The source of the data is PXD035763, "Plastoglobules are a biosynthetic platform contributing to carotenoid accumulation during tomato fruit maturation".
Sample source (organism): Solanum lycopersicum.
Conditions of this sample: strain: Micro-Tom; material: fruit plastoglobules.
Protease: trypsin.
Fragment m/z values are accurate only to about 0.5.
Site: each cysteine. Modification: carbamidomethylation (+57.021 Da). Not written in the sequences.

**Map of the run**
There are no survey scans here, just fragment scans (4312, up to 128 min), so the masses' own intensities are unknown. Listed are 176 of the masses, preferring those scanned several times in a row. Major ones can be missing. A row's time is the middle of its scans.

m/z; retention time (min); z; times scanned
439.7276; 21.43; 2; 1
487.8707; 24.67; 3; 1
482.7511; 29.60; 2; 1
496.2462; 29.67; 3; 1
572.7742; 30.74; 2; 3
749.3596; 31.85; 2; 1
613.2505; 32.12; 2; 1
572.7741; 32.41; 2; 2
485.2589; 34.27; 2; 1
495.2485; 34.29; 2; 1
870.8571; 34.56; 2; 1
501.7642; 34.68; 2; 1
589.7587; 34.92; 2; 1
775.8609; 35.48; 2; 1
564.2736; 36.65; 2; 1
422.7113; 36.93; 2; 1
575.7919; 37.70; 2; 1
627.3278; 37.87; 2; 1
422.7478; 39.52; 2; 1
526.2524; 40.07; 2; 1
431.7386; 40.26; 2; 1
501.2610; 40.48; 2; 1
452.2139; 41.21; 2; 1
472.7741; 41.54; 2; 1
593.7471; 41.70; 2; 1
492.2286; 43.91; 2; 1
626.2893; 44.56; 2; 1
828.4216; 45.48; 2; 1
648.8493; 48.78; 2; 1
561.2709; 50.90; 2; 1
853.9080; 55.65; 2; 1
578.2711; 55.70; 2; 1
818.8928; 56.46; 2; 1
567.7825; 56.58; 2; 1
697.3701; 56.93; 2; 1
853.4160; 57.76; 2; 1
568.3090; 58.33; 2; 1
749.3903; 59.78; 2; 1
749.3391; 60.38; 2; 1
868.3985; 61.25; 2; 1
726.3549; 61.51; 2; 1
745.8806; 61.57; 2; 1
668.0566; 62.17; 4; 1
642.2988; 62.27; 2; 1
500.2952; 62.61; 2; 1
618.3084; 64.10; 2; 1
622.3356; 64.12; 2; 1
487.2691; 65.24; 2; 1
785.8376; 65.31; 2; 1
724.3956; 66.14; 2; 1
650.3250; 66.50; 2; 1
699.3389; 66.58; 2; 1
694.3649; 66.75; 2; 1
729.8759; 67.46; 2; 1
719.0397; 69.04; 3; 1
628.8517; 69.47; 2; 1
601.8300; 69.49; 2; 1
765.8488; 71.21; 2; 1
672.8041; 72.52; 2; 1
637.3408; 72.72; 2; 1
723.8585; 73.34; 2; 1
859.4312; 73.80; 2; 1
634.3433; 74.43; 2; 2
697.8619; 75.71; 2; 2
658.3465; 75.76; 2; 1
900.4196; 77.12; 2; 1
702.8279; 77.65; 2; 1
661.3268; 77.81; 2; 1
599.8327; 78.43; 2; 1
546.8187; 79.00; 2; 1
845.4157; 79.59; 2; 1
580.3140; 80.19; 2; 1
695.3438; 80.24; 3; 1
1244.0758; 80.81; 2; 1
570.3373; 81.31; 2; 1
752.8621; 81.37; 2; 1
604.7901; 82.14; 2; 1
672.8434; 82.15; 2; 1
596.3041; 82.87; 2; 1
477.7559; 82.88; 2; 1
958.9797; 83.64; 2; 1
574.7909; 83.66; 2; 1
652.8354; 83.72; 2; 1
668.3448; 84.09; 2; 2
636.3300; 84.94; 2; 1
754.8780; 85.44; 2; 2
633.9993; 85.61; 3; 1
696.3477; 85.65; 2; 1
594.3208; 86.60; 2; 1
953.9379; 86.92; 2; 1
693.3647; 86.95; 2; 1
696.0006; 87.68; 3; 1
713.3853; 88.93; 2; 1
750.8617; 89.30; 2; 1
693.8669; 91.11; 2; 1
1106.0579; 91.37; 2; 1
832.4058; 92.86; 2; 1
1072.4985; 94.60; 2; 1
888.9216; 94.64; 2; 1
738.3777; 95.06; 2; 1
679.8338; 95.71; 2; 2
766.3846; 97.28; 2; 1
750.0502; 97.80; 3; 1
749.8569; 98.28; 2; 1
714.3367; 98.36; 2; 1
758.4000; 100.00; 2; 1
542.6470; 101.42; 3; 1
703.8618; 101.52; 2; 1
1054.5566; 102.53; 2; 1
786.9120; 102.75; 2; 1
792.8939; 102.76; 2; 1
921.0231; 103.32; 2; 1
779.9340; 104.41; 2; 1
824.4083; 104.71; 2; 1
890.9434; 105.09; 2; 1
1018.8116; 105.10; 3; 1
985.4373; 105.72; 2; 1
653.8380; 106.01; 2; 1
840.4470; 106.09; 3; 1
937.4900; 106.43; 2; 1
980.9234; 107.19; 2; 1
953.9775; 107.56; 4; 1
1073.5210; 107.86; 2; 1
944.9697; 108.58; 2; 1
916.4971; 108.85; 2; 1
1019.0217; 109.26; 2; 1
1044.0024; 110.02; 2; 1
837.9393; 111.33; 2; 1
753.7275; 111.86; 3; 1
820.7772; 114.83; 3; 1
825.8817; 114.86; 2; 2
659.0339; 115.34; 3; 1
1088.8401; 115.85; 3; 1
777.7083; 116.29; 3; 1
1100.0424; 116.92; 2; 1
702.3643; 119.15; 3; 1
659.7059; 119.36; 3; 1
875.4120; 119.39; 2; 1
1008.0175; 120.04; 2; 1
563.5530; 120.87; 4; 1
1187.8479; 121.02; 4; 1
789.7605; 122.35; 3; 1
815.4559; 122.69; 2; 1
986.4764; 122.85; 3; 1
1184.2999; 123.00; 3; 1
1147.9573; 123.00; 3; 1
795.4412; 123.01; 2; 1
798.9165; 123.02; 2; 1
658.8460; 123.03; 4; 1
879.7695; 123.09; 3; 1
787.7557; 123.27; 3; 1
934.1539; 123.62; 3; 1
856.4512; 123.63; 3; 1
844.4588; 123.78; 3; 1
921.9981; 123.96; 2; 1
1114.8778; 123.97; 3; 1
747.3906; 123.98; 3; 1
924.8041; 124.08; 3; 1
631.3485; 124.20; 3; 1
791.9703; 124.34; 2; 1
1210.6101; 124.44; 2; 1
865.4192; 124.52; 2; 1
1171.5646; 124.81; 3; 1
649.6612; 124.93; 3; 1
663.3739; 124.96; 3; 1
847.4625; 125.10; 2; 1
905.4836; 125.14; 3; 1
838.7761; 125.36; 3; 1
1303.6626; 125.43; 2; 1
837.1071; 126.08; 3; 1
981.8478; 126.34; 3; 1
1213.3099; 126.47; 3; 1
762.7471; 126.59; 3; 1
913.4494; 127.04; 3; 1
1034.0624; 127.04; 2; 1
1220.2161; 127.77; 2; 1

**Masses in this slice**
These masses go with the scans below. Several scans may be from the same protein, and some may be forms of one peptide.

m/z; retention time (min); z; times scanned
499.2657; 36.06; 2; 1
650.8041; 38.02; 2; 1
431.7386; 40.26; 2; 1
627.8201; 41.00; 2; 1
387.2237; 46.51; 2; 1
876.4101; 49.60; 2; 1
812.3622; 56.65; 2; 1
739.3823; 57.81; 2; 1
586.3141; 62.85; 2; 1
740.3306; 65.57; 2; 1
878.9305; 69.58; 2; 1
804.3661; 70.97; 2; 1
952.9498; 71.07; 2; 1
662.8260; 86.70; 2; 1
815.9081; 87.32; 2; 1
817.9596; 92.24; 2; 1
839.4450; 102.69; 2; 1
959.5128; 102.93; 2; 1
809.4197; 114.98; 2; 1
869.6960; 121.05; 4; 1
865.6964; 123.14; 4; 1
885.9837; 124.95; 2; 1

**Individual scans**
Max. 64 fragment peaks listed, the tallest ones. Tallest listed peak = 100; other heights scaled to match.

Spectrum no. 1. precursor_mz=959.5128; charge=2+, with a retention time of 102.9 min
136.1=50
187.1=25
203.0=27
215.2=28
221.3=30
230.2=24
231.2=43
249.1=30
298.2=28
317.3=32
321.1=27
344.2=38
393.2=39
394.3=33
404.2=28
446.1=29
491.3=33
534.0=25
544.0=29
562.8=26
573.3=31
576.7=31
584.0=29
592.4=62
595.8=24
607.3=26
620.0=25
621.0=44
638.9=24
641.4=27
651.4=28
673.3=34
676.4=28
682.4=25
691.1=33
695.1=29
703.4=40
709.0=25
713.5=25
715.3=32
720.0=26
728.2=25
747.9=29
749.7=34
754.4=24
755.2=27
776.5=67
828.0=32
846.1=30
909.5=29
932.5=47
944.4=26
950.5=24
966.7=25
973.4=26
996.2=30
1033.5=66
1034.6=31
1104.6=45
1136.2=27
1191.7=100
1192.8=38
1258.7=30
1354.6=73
ID: FTITTYSATGVAITSSGLK
Certainty: 99%
Fragment annotation: 136.1 [imm Y], 221.3 [a2], 231.2 [b2-H2O], 249.1 [b2], 317.3 [y3], 344.2 [b3-H2O], 404.2 [y4], 491.3 [y5], 544.0 [y12-H2O^2], 592.4 [y6], 776.5 [y8], 932.5 [y10], 950.5 [precursor-H2O^2], 1033.5 [y11], 1034.6 [y11 13C], 1104.6 [y12], 1191.7 [y13], 1192.8 [y13 13C], 1354.6 [y14]

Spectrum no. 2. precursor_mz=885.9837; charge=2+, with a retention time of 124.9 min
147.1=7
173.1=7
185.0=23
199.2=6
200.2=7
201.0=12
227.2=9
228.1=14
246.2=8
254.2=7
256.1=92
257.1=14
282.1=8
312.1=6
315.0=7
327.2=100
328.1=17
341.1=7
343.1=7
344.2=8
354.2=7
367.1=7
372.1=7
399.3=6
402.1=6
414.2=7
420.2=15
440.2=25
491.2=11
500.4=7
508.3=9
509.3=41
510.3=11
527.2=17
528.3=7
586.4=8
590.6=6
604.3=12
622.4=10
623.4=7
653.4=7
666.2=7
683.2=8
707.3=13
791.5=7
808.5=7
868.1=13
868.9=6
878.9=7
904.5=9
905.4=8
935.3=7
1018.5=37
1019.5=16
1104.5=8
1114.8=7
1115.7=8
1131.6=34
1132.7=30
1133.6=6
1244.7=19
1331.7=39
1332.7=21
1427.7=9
ID: [Acetyl]-AAAALSLLNNGELASSVK
Certainty: 99%
Fragment annotation: 147.1 [y1], 185.0 [b2], 228.1 [a3 or y2-H2O], 246.2 [y2], 256.1 [b3], 327.2 [b4], 402.1 [y4-H2O], 420.2 [y4], 440.2 [b5], 491.2 [y5], 509.3 [b6-H2O], 510.3 [b6-H2O 13C], 527.2 [b6], 528.3 [b6 13C], 586.4 [y6-H2O], 604.3 [y6], 622.4 [b7-H2O], 666.2 [y13^2], 904.5 [y9], 1018.5 [y10], 1019.5 [y10 13C], 1131.6 [y11], 1132.7 [y11 13C], 1244.7 [y12], 1331.7 [y13], 1332.7 [y13 13C], 1427.7 [y14-NH3]

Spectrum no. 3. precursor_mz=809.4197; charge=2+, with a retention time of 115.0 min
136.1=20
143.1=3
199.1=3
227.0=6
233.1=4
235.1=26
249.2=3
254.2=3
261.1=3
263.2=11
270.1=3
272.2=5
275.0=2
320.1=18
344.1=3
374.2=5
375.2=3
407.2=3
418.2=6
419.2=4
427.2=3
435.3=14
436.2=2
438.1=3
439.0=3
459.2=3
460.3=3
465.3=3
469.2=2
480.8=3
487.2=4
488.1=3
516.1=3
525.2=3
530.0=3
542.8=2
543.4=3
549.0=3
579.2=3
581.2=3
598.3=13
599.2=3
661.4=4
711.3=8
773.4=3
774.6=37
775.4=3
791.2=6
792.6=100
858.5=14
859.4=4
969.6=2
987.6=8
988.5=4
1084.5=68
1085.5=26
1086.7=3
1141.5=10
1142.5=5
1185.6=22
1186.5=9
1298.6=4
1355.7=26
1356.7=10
ID: YVGLTPEFIYPYR
Certainty: 98%
Fragment annotation: 235.1 [a2], 263.2 [b2], 320.1 [b3], 418.2 [y3-NH3], 435.3 [y3], 436.2 [y3 13C], 542.8 [y8^2], 581.2 [y4-NH3], 598.3 [y4], 599.2 [y4 13C], 711.3 [y5], 858.5 [y6], 859.4 [y6 13C], 969.6 [y7-H2O], 987.6 [y7], 988.5 [y7 13C], 1084.5 [y8], 1085.5 [y8 13C], 1185.6 [y9], 1186.5 [y9 13C], 1298.6 [y10], 1355.7 [y11], 1356.7 [y11 13C]

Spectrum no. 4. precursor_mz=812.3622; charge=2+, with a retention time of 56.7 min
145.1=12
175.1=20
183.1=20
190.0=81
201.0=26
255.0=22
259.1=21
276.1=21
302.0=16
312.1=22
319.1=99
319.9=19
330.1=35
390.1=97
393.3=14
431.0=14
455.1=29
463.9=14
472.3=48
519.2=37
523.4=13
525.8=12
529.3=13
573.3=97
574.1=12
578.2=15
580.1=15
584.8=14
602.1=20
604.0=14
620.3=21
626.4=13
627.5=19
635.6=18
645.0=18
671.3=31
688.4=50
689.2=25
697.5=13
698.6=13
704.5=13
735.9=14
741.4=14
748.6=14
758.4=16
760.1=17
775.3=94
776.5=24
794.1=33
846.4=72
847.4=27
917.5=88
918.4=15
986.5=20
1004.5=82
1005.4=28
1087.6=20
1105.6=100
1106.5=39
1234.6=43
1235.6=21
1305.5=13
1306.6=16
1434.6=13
ID: [Acetyl]-M[Oxidation]EAETSAASDTPVTR
Certainty: 99%
Fragment annotation: 175.1 [y1], 190.0 [b1], 259.1 [y2-NH3], 276.1 [y2], 319.1 [b2], 390.1 [b3], 472.3 [y4], 519.2 [b4], 573.3 [y5], 620.3 [b5], 688.4 [y6], 758.4 [y7-NH3], 775.3 [y7], 776.5 [y7 13C], 846.4 [y8], 847.4 [y8 13C], 917.5 [y9], 918.4 [y9 13C], 986.5 [y10-H2O], 1004.5 [y10], 1005.4 [y10 13C], 1105.6 [y11], 1106.5 [y11 13C], 1234.6 [y12], 1235.6 [y12 13C], 1305.5 [y13], 1434.6 [y14]

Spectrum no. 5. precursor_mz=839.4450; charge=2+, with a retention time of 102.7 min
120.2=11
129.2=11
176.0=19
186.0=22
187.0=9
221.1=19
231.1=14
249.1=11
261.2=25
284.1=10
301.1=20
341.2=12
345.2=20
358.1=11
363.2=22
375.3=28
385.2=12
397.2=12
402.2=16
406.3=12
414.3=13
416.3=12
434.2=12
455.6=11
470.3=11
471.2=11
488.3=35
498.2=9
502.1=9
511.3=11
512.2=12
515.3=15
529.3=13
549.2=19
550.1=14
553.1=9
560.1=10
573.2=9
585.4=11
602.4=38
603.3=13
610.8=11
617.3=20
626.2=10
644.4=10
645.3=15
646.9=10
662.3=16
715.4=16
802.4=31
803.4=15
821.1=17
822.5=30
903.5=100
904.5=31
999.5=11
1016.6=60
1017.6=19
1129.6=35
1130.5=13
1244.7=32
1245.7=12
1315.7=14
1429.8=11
ID: FTNADLITSLNLNNK
Certainty: 99%
Fragment annotation: 129.2 [y1-H2O], 221.1 [a2], 231.1 [b2-H2O], 249.1 [b2], 261.2 [y2], 345.2 [b3-H2O], 363.2 [b3], 375.3 [y3], 434.2 [b4], 470.3 [y4-H2O], 488.3 [y4], 549.2 [b5], 585.4 [y5-NH3], 602.4 [y5], 603.3 [y5 13C], 645.3 [b6-NH3], 662.3 [b6], 715.4 [y6 or y13^2], 802.4 [y7], 803.4 [y7 13C], 903.5 [y8], 904.5 [y8 13C], 1016.6 [y9], 1017.6 [y9 13C], 1129.6 [y10], 1130.5 [y10 13C], 1244.7 [y11], 1245.7 [y11 13C], 1315.7 [y12], 1429.8 [y13]

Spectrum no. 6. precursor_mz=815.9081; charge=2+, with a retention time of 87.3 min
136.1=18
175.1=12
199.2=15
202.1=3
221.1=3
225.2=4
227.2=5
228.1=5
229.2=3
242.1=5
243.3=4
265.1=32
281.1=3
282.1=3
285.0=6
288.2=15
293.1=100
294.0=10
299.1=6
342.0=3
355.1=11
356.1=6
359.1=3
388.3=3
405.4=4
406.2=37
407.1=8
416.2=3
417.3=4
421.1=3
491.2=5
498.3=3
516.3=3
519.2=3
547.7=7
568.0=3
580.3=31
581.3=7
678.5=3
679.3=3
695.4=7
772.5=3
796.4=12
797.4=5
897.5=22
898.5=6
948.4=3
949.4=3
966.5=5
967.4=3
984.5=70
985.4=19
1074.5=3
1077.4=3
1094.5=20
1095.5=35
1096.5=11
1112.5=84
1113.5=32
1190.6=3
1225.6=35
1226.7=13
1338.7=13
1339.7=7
ID: YELIQSTTDYEIR
Certainty: 90%
Fragment annotation: 175.1 [y1], 265.1 [a2], 288.2 [y2], 293.1 [b2], 388.3 [b3-H2O], 406.2 [b3], 407.1 [b3 13C], 417.3 [y3], 491.2 [a4], 519.2 [b4], 580.3 [y4], 581.3 [y4 13C], 695.4 [y5], 796.4 [y6], 797.4 [y6 13C], 897.5 [y7], 898.5 [y7 13C], 966.5 [y8-H2O], 984.5 [y8], 985.4 [y8 13C], 1094.5 [y9-H2O], 1095.5 [y9-NH3], 1096.5 [y9-NH3 13C], 1112.5 [y9], 1113.5 [y9 13C], 1225.6 [y10], 1226.7 [y10 13C], 1338.7 [y11], 1339.7 [y11 13C]

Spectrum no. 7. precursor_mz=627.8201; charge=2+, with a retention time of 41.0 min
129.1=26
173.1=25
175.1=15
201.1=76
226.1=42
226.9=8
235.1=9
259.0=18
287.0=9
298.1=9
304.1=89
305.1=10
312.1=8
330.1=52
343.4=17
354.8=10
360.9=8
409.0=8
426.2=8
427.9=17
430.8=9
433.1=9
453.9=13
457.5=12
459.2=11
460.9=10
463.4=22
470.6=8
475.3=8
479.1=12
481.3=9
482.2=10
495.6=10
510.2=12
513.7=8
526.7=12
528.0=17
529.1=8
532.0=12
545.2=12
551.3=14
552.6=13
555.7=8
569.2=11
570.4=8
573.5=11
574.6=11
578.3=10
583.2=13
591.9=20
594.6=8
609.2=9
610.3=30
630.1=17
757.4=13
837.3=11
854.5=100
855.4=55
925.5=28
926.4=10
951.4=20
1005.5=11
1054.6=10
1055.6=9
ID: AEEAPKPLDER
Certainty: 99%
Fragment annotation: 173.1 [a2], 175.1 [y1], 201.1 [b2], 304.1 [y2], 312.1 [b3-H2O], 330.1 [b3], 427.9 [y7^2], 463.4 [y8^2], 609.2 [b6-NH3], 757.4 [y6], 854.5 [y7], 855.4 [y7 13C], 925.5 [y8], 926.4 [y8 13C], 951.4 [b9], 1054.6 [y9]

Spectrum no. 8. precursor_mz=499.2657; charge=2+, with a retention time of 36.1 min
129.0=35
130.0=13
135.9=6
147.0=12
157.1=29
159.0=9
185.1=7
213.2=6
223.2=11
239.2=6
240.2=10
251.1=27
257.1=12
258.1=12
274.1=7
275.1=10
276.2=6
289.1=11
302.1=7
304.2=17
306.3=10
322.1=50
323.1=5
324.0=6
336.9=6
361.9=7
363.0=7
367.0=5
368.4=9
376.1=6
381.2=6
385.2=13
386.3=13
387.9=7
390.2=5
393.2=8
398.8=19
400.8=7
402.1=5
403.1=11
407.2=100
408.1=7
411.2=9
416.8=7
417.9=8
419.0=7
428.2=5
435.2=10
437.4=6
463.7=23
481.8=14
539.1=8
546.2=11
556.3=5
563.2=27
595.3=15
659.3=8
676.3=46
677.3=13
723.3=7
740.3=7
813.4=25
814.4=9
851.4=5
ID: ALHLCQQK
Certainty: 99%
Fragment annotation: 129.0 [y1-H2O], 147.0 [y1], 157.1 [a2], 185.1 [b2], 257.1 [y2-H2O], 258.1 [y2-NH3], 275.1 [y2], 304.2 [b3-H2O], 322.1 [b3], 385.2 [y3-H2O], 403.1 [y3], 407.2 [y6^2], 435.2 [b4], 463.7 [y7^2], 563.2 [y4], 595.3 [b5], 659.3 [y5-NH3], 676.3 [y5], 677.3 [y5 13C], 723.3 [b6], 813.4 [y6], 814.4 [y6 13C], 851.4 [b7]

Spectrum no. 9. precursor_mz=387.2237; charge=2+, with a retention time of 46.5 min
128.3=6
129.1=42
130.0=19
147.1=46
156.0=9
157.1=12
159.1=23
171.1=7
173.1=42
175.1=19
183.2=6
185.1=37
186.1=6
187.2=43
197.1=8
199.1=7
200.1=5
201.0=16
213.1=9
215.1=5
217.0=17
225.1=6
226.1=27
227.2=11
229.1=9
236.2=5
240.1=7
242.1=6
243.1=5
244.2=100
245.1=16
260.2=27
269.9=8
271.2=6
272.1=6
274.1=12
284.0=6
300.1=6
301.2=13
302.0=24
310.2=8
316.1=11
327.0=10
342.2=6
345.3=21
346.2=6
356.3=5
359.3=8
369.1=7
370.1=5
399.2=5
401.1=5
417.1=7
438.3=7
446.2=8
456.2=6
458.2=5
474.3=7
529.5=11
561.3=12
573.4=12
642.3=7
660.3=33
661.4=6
ID: ISVETPK
Certainty: 99%
Fragment annotation: 129.1 [y1-H2O], 147.1 [y1], 173.1 [a2], 183.2 [b2-H2O], 201.0 [b2], 226.1 [y2-H2O], 244.2 [y2], 300.1 [b3], 345.3 [y3], 456.2 [y4-H2O], 474.3 [y4], 573.4 [y5], 642.3 [y6-H2O], 660.3 [y6], 661.4 [y6 13C]

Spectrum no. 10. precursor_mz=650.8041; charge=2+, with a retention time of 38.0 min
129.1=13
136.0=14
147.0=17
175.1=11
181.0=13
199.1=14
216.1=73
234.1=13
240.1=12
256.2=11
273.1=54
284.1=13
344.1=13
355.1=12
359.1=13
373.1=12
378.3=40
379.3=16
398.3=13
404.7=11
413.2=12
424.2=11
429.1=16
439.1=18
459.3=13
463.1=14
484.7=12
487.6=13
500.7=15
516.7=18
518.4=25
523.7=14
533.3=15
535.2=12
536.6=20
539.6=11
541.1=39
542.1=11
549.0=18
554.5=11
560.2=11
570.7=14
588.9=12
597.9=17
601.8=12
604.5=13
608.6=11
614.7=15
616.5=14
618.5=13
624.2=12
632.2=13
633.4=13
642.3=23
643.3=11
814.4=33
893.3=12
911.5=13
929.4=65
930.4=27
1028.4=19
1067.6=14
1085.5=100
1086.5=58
ID: SQGVDTATYGSSK
Certainty: 99%
Fragment annotation: 129.1 [y1-H2O], 136.0 [imm Y], 147.0 [y1], 199.1 [b2-NH3], 216.1 [b2], 234.1 [y2], 256.2 [b3-NH3], 273.1 [b3], 355.1 [b4-NH3], 378.3 [y4], 459.3 [a5], 541.1 [y5], 542.1 [y5 13C], 624.2 [y6-H2O], 814.4 [y8], 929.4 [y9], 930.4 [y9 13C], 1028.4 [y10], 1067.6 [b11 or y11-H2O], 1085.5 [y11], 1086.5 [y11 13C]

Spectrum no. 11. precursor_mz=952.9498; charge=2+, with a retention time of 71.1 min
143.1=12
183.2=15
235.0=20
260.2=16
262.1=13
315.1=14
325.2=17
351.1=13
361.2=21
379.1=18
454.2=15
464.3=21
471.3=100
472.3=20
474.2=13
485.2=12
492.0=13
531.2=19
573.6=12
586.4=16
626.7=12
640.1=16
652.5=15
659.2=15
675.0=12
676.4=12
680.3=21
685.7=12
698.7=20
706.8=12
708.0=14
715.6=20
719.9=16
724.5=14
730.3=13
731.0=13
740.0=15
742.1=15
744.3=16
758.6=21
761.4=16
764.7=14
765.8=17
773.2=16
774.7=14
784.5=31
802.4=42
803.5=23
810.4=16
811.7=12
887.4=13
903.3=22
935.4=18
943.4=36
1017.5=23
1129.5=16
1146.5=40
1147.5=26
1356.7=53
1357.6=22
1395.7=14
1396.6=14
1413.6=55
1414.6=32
ID: SM[Oxidation]GSLGPIENTSEDPNLK
Certainty: 99%
Fragment annotation: 235.0 [b2], 260.2 [y2], 351.1 [a4], 361.2 [b4-H2O], 379.1 [b4], 454.2 [y4-NH3], 471.3 [y4], 472.3 [y4 13C], 474.2 [b5-H2O], 531.2 [b6-H2O], 586.4 [y5], 802.4 [y7], 803.5 [y7 13C], 903.3 [y8], 1017.5 [y9], 1129.5 [y10-NH3], 1146.5 [y10], 1147.5 [y10 13C], 1356.7 [y12], 1357.6 [y12 13C], 1395.7 [y13-H2O], 1413.6 [y13], 1414.6 [y13 13C]

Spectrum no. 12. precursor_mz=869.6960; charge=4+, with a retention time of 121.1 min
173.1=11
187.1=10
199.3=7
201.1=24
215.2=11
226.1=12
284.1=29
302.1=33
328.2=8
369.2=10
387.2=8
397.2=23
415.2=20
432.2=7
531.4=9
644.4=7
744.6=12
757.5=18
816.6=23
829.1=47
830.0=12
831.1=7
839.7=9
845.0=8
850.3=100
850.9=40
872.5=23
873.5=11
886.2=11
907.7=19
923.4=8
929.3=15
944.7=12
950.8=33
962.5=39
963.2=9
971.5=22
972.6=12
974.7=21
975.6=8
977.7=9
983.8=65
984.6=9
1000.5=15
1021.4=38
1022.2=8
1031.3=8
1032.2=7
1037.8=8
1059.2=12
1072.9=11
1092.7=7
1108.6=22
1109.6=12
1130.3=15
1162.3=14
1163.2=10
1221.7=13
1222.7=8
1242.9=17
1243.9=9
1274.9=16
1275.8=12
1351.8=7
ID: AETLIVEGDPKDM[Oxidation]ICQTAHELHVDLLVIGSR
Certainty: 99%
Fragment annotation: 173.1 [a2], 201.1 [b2], 284.1 [b3-H2O], 302.1 [b3], 387.2 [a4], 397.2 [b4-H2O], 415.2 [b4], 432.2 [y4], 531.4 [y5], 644.4 [y6], 744.6 [y13^2], 757.5 [y7], 845.0 [b15^2], 850.3 [y22^3], 872.5 [y8], 873.5 [y8 13C], 950.8 [y25^3], 971.5 [y9], 972.6 [y9 13C], 974.7 [y17^2], 983.8 [y26^3], 1021.4 [y27^3], 1031.3 [y18^2], 1092.7 [y29^3], 1108.6 [y10], 1109.6 [y10 13C], 1162.3 [y20^2], 1221.7 [y11], 1222.7 [y11 13C], 1274.9 [y22^2]

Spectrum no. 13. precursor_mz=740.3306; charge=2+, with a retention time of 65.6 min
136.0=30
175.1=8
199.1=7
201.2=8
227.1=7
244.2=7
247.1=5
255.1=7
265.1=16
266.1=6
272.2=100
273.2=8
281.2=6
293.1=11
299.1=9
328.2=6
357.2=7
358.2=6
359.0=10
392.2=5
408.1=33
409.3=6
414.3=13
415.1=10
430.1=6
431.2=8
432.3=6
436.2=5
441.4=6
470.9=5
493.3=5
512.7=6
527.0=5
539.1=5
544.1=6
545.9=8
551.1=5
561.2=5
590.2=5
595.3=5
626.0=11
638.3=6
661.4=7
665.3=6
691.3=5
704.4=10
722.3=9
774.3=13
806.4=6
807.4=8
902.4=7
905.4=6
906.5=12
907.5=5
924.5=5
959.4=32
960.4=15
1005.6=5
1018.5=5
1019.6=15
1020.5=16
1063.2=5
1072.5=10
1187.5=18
ID: YEDLGQLCNDPR
Certainty: 99%
Fragment annotation: 175.1 [y1], 255.1 [y2-NH3], 265.1 [a2], 272.2 [y2], 293.1 [b2], 408.1 [b3], 409.3 [b3 13C], 493.3 [a4], 774.3 [y6], 902.4 [y7], 959.4 [y8], 960.4 [y8 13C], 1072.5 [y9], 1187.5 [y10]

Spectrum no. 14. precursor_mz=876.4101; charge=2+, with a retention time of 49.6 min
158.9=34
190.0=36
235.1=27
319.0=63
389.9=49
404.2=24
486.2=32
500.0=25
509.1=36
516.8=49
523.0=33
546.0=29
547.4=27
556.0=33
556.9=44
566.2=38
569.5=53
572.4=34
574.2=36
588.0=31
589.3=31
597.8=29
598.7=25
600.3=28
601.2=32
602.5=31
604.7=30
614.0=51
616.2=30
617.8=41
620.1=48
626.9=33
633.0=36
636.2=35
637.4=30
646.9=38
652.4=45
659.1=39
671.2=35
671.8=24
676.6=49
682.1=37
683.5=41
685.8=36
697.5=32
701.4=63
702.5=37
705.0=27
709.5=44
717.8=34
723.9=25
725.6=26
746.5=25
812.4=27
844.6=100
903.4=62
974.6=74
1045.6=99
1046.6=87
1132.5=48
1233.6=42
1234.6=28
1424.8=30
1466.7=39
Against scan 4, the neutral mass is about 128.10 Da heavier. Shared peaks include that scan's b1, b2 and b5. Moved by the same mass: scan 4's y2 to 404.2 (y3 here), y4 to 600.3 (y5 here), y5 to 701.4 (y6 here), y7 to 903.4 (y8 here), y8 to 974.6 (y9 here).
ID: [Acetyl]-M[Oxidation]EAETSAASDTPVTRK
Certainty: 99%
Fragment annotation: 190.0 [b1], 319.0 [b2], 404.2 [y3], 600.3 [y5], 620.1 [b5], 701.4 [y6], 702.5 [y6 13C], 903.4 [y8], 974.6 [y9], 1045.6 [y10], 1132.5 [y11], 1233.6 [y12], 1234.6 [y12 13C]

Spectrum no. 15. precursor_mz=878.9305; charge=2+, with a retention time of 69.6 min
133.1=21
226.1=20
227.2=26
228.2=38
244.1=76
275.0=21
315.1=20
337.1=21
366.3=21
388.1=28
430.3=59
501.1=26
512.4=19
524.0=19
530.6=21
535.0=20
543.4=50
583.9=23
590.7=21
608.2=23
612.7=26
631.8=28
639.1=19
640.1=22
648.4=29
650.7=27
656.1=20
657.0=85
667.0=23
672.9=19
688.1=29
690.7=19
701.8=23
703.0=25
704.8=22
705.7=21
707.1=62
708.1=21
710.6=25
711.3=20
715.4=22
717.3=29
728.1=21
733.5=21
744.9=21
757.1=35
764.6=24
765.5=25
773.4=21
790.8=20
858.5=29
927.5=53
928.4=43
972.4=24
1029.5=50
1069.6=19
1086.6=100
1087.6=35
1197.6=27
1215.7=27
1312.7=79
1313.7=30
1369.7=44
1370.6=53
ID: INCGPEGGNTTLLGEPK
Certainty: 99%
Fragment annotation: 227.2 [y2-NH3], 228.2 [b2], 244.1 [y2], 388.1 [b3], 430.3 [y4], 543.4 [y5], 657.0 [y13^2], 711.3 [b7-NH3], 765.5 [y15^2], 858.5 [y8], 972.4 [a10 or y9], 1029.5 [y10], 1069.6 [y11-NH3], 1086.6 [y11], 1087.6 [y11 13C], 1197.6 [y12-H2O or b12-NH3], 1215.7 [y12], 1312.7 [y13], 1313.7 [y13 13C], 1369.7 [y14]

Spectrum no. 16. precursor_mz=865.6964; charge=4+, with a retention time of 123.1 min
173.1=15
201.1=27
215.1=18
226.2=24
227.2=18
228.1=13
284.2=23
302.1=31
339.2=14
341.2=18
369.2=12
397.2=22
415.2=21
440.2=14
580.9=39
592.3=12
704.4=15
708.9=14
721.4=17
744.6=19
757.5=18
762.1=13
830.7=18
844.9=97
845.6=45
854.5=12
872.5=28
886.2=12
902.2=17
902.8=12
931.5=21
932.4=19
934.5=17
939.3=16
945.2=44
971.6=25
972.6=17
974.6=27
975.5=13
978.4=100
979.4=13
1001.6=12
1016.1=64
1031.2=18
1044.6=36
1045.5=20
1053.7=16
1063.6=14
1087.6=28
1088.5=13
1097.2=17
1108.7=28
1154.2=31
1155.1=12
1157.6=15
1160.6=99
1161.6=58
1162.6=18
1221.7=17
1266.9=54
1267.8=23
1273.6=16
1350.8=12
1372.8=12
Against scan 12, this peptide measures about 16.00 Da lighter. The peaks in common include scan 12's y7, y8, y9, y10, y11, y13^2, y17^2 and y18^2. Moved by the same mass, divided by the ion's charge: scan 12's y20^2 to 1154.2, y22^2 to 1266.9, y22^3 to 844.9, y25^3 to 945.2, y27^3 to 1016.1.
ID: AETLIVEGDPKDMICQTAHELHVDLLVIGSR
Certainty: 99%
Fragment annotation: 173.1 [a2], 201.1 [b2], 284.2 [b3-H2O], 302.1 [b3], 397.2 [b4-H2O], 415.2 [b4], 744.6 [y13^2], 757.5 [y7], 830.7 [y15^2 or b22^3], 844.9 [y22^3], 854.5 [y8-H2O], 872.5 [y8], 902.2 [y24^3 or b24^3], 945.2 [y25^3], 971.6 [y9], 972.6 [y9 13C], 974.6 [y17^2], 1016.1 [y27^3], 1031.2 [y18^2], 1053.7 [y28^3], 1087.6 [y29^3 or y19-H2O^2], 1108.7 [y10], 1154.2 [y20^2], 1221.7 [y11], 1266.9 [y22^2], 1350.8 [y12]

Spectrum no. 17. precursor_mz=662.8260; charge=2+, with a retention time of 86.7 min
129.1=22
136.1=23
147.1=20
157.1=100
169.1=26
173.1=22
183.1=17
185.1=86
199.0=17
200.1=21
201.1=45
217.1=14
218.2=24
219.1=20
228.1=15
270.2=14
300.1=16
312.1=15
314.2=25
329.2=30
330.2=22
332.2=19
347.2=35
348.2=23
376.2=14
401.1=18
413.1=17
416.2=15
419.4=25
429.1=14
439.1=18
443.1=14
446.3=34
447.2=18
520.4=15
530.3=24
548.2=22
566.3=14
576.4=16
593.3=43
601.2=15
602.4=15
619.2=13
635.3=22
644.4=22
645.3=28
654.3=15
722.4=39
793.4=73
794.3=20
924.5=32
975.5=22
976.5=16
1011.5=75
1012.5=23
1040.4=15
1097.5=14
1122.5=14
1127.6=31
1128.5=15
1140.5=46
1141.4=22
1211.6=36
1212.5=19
ID: LAESMAEFVEAK
Certainty: 99%
Fragment annotation: 129.1 [y1-H2O], 147.1 [y1], 157.1 [a2], 185.1 [b2], 200.1 [y2-H2O], 201.1 [y2-NH3], 218.2 [y2], 314.2 [b3], 329.2 [y3-H2O], 347.2 [y3], 401.1 [b4], 446.3 [y4], 593.3 [y5], 722.4 [y6], 793.4 [y7], 794.3 [y7 13C], 924.5 [y8], 1011.5 [y9], 1012.5 [y9 13C], 1122.5 [y10-H2O], 1140.5 [y10], 1141.4 [y10 13C], 1211.6 [y11], 1212.5 [y11 13C]

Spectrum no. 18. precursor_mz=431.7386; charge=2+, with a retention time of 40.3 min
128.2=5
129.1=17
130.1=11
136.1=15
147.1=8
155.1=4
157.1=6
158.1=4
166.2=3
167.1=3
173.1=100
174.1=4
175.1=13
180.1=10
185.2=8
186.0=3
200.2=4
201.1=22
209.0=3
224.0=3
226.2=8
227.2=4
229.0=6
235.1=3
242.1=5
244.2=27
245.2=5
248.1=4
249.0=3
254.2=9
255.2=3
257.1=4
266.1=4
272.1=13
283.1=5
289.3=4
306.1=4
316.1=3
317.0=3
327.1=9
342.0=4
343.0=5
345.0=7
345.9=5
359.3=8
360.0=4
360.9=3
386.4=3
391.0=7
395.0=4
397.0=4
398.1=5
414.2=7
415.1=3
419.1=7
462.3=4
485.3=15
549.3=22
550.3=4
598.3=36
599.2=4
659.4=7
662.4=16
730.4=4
ID: TVISAM[Oxidation]PK
Certainty: 99%
Fragment annotation: 129.1 [y1-H2O], 147.1 [y1], 173.1 [a2], 201.1 [b2], 226.2 [y2-H2O], 244.2 [y2], 462.3 [y4], 549.3 [y5], 550.3 [y5 13C], 662.4 [y6]

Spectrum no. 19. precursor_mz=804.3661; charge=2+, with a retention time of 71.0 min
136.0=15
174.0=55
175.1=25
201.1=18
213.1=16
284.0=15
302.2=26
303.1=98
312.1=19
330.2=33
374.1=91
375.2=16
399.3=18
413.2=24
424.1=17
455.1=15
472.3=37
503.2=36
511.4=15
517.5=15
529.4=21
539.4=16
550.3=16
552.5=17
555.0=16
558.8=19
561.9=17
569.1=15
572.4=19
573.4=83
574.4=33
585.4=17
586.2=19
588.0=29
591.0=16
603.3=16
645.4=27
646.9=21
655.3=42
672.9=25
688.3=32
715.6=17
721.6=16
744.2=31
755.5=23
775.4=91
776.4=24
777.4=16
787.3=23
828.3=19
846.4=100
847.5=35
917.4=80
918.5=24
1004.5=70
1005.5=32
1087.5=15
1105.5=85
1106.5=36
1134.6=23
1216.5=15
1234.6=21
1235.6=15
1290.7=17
Against scan 4, this peptide measures about 15.99 Da lighter. The peaks in common include that scan's y5, y6, y7, y8, y9, y10, y11 and y12. Moved by the same mass: that scan's b1 to 174.0, b2 to 303.1, b3 to 374.1, b4 to 503.2.
ID: [Acetyl]-MEAETSAASDTPVTR
Certainty: 99%
Fragment annotation: 174.0 [b1], 175.1 [y1], 303.1 [b2], 374.1 [b3], 472.3 [y4], 503.2 [b4], 573.4 [y5], 574.4 [y5 13C], 586.2 [b5-H2O], 688.3 [y6], 775.4 [y7], 776.4 [y7 13C], 846.4 [y8], 847.5 [y8 13C], 917.4 [y9], 918.5 [y9 13C], 1004.5 [y10], 1005.5 [y10 13C], 1087.5 [y11-H2O], 1105.5 [y11], 1106.5 [y11 13C], 1234.6 [y12], 1235.6 [y12 13C]

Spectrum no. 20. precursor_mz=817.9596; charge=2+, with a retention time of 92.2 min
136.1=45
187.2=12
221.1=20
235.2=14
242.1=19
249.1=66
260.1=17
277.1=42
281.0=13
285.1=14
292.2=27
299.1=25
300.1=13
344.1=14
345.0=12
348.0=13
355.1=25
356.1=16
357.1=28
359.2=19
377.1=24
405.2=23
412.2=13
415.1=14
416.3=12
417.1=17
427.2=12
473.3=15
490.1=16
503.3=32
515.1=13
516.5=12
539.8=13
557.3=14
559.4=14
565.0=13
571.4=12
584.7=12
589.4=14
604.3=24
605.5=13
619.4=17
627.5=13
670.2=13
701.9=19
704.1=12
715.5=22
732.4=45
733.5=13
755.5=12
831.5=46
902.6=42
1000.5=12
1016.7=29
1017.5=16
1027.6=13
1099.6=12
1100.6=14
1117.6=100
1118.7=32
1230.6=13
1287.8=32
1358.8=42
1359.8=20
ID: IYAGITNAVQTSGVLK
Certainty: 99%
Fragment annotation: 136.1 [imm Y], 242.1 [y2-H2O], 249.1 [a2], 260.1 [y2 or b2-NH3], 277.1 [b2], 359.2 [y3], 377.1 [a4], 405.2 [b4], 416.3 [y4], 503.3 [y5], 559.4 [y11^2], 604.3 [y6], 619.4 [b6], 715.5 [b7-H2O or y7-NH3], 732.4 [y7], 831.5 [y8], 902.6 [y9], 1016.7 [y10], 1017.5 [y10 13C], 1099.6 [y11-H2O], 1100.6 [y11-NH3], 1117.6 [y11], 1118.7 [y11 13C], 1230.6 [y12], 1287.8 [y13], 1358.8 [y14], 1359.8 [y14 13C]

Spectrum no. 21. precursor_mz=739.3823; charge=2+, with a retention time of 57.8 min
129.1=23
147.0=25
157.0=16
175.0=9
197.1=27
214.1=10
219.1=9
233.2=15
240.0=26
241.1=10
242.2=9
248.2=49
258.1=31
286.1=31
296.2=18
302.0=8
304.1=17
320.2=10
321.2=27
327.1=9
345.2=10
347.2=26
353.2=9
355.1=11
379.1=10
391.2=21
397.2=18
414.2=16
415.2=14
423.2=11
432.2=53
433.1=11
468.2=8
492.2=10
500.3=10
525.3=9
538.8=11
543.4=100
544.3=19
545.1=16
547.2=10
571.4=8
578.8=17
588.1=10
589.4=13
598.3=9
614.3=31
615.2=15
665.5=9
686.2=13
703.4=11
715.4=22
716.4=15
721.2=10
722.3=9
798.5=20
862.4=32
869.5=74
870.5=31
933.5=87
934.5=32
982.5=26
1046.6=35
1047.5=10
ID: SSEQIAM[Oxidation]TAPVVTK
Certainty: 99%
Fragment annotation: 129.1 [y1-H2O], 147.0 [a2 or y1], 157.0 [b2-H2O], 175.0 [b2], 248.2 [y2], 286.1 [b3-H2O], 304.1 [b3], 347.2 [y3], 414.2 [b4-H2O], 432.2 [b4], 433.1 [b4 13C], 525.3 [y5-H2O], 543.4 [y5], 544.3 [y5 13C], 598.3 [b6-H2O], 614.3 [y6], 615.2 [y6 13C], 715.4 [y7], 862.4 [y8], 933.5 [y9], 934.5 [y9 13C], 1046.6 [y10], 1047.5 [y10 13C]

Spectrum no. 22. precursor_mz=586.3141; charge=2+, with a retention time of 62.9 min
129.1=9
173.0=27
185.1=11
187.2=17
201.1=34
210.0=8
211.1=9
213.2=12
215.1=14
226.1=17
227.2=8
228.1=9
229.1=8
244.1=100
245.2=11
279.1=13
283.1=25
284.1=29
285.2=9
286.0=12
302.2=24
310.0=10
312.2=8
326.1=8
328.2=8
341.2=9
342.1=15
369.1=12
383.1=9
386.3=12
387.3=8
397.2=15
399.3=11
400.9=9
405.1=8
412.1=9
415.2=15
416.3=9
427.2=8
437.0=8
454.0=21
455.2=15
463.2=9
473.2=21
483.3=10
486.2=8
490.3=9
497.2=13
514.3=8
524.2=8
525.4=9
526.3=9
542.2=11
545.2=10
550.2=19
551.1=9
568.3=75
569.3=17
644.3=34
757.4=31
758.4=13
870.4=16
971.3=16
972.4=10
Against scan 16, the neutral mass is about 2288.14 Da lighter. The peaks in common include scan 16's b2, b3 and b4.
ID: AETLIVEGDPK
Certainty: 99%
Fragment annotation: 129.1 [y1-H2O], 173.0 [a2], 201.1 [b2], 226.1 [y2-H2O], 244.1 [y2], 284.1 [b3-H2O], 302.2 [b3], 342.1 [y3-NH3], 397.2 [b4-H2O], 415.2 [b4], 486.2 [y9^2], 545.2 [y5], 644.3 [y6], 757.4 [y7], 758.4 [y7 13C], 870.4 [y8]

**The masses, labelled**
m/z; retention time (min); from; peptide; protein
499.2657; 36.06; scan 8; ALHLCQQK; USP
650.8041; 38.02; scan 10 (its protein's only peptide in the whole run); SQGVDTATYGSSK; GME1 (rests on one peptide)
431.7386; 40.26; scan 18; TVISAM[Oxidation]PK; PsbQ
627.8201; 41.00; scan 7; AEEAPKPLDER; SOUL heme-binding family protein (A0A3Q7IMP4)
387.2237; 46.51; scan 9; ISVETPK; SOUL heme-binding family protein (A0A3Q7IMP4)
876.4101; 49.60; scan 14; [Acetyl]-M[Oxidation]EAETSAASDTPVTRK; USP
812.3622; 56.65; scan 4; [Acetyl]-M[Oxidation]EAETSAASDTPVTR; USP
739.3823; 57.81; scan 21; SSEQIAM[Oxidation]TAPVVTK; SOUL heme-binding family protein (A0A3Q7IMP4)
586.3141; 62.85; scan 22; AETLIVEGDPK; USP
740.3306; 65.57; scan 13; YEDLGQLCNDPR; Long-chain-fatty-acid--CoA ligase (A0A3Q7EN83)
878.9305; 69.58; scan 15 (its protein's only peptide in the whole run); INCGPEGGNTTLLGEPK; NADH dehydrogenase [ubiquinone] flavoprotein 2, mitochondrial (A0A3Q7I5P3) (rests on one peptide)
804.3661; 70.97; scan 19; [Acetyl]-MEAETSAASDTPVTR; USP
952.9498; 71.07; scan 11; SM[Oxidation]GSLGPIENTSEDPNLK; accD
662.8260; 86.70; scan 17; LAESMAEFVEAK; Dolichyl-diphosphooligosaccharide--protein glycosyltransferase subunit 3B (A0A3Q7FFF4)
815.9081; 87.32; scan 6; YELIQSTTDYEIR; SOUL heme-binding family protein (A0A3Q7IMP4)
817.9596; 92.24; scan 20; IYAGITNAVQTSGVLK; Long-chain-fatty-acid--CoA ligase (A0A3Q7EN83)
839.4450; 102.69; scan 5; FTNADLITSLNLNNK; Voltage-dependent anion-selective channel protein (A0A3Q7FHW8)
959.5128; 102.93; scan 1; FTITTYSATGVAITSSGLK; Voltage-dependent anion-selective channel protein (A0A3Q7FHW8)
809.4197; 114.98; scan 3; YVGLTPEFIYPYR; PFP-BETA
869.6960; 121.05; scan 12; AETLIVEGDPKDM[Oxidation]ICQTAHELHVDLLVIGSR; USP
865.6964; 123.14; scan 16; AETLIVEGDPKDMICQTAHELHVDLLVIGSR; USP
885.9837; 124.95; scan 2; [Acetyl]-AAAALSLLNNGELASSVK; PFP-BETA

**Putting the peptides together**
- Scans 1 and 5: 2 peptides of Voltage-dependent anion-selective channel protein (LOC101254065, A0A3Q7FHW8). These scans cover residues 91-109 and 226-240 of its 338 residues.
- Scans 2 and 3: 2 peptides of Pyrophosphate--fructose 6-phosphate 1-phosphotransferase subunit beta (PFP-BETA, A0A3Q7F639). These scans cover residues 2-19 and 147-159 of its 569 residues.
- Scans 4, 8, 12, 14, 16, 19 and 22: 5 peptides of Universal stress protein (USP, A0A3Q7EEE3). These scans cover residues 1-16, 93-100 and 104-134 of its 172 residues.
- Scans 6, 7, 9 and 21: 4 peptides of SOUL heme-binding family protein (A0A3Q7IMP4). These scans cover residues 8-27, 83-96 and 118-128 of its 199 residues.
- Scans 13 and 20: 2 peptides of Long-chain-fatty-acid--CoA ligase (A0A3Q7EN83). These scans cover residues 357-372 and 637-648 of its 726 residues.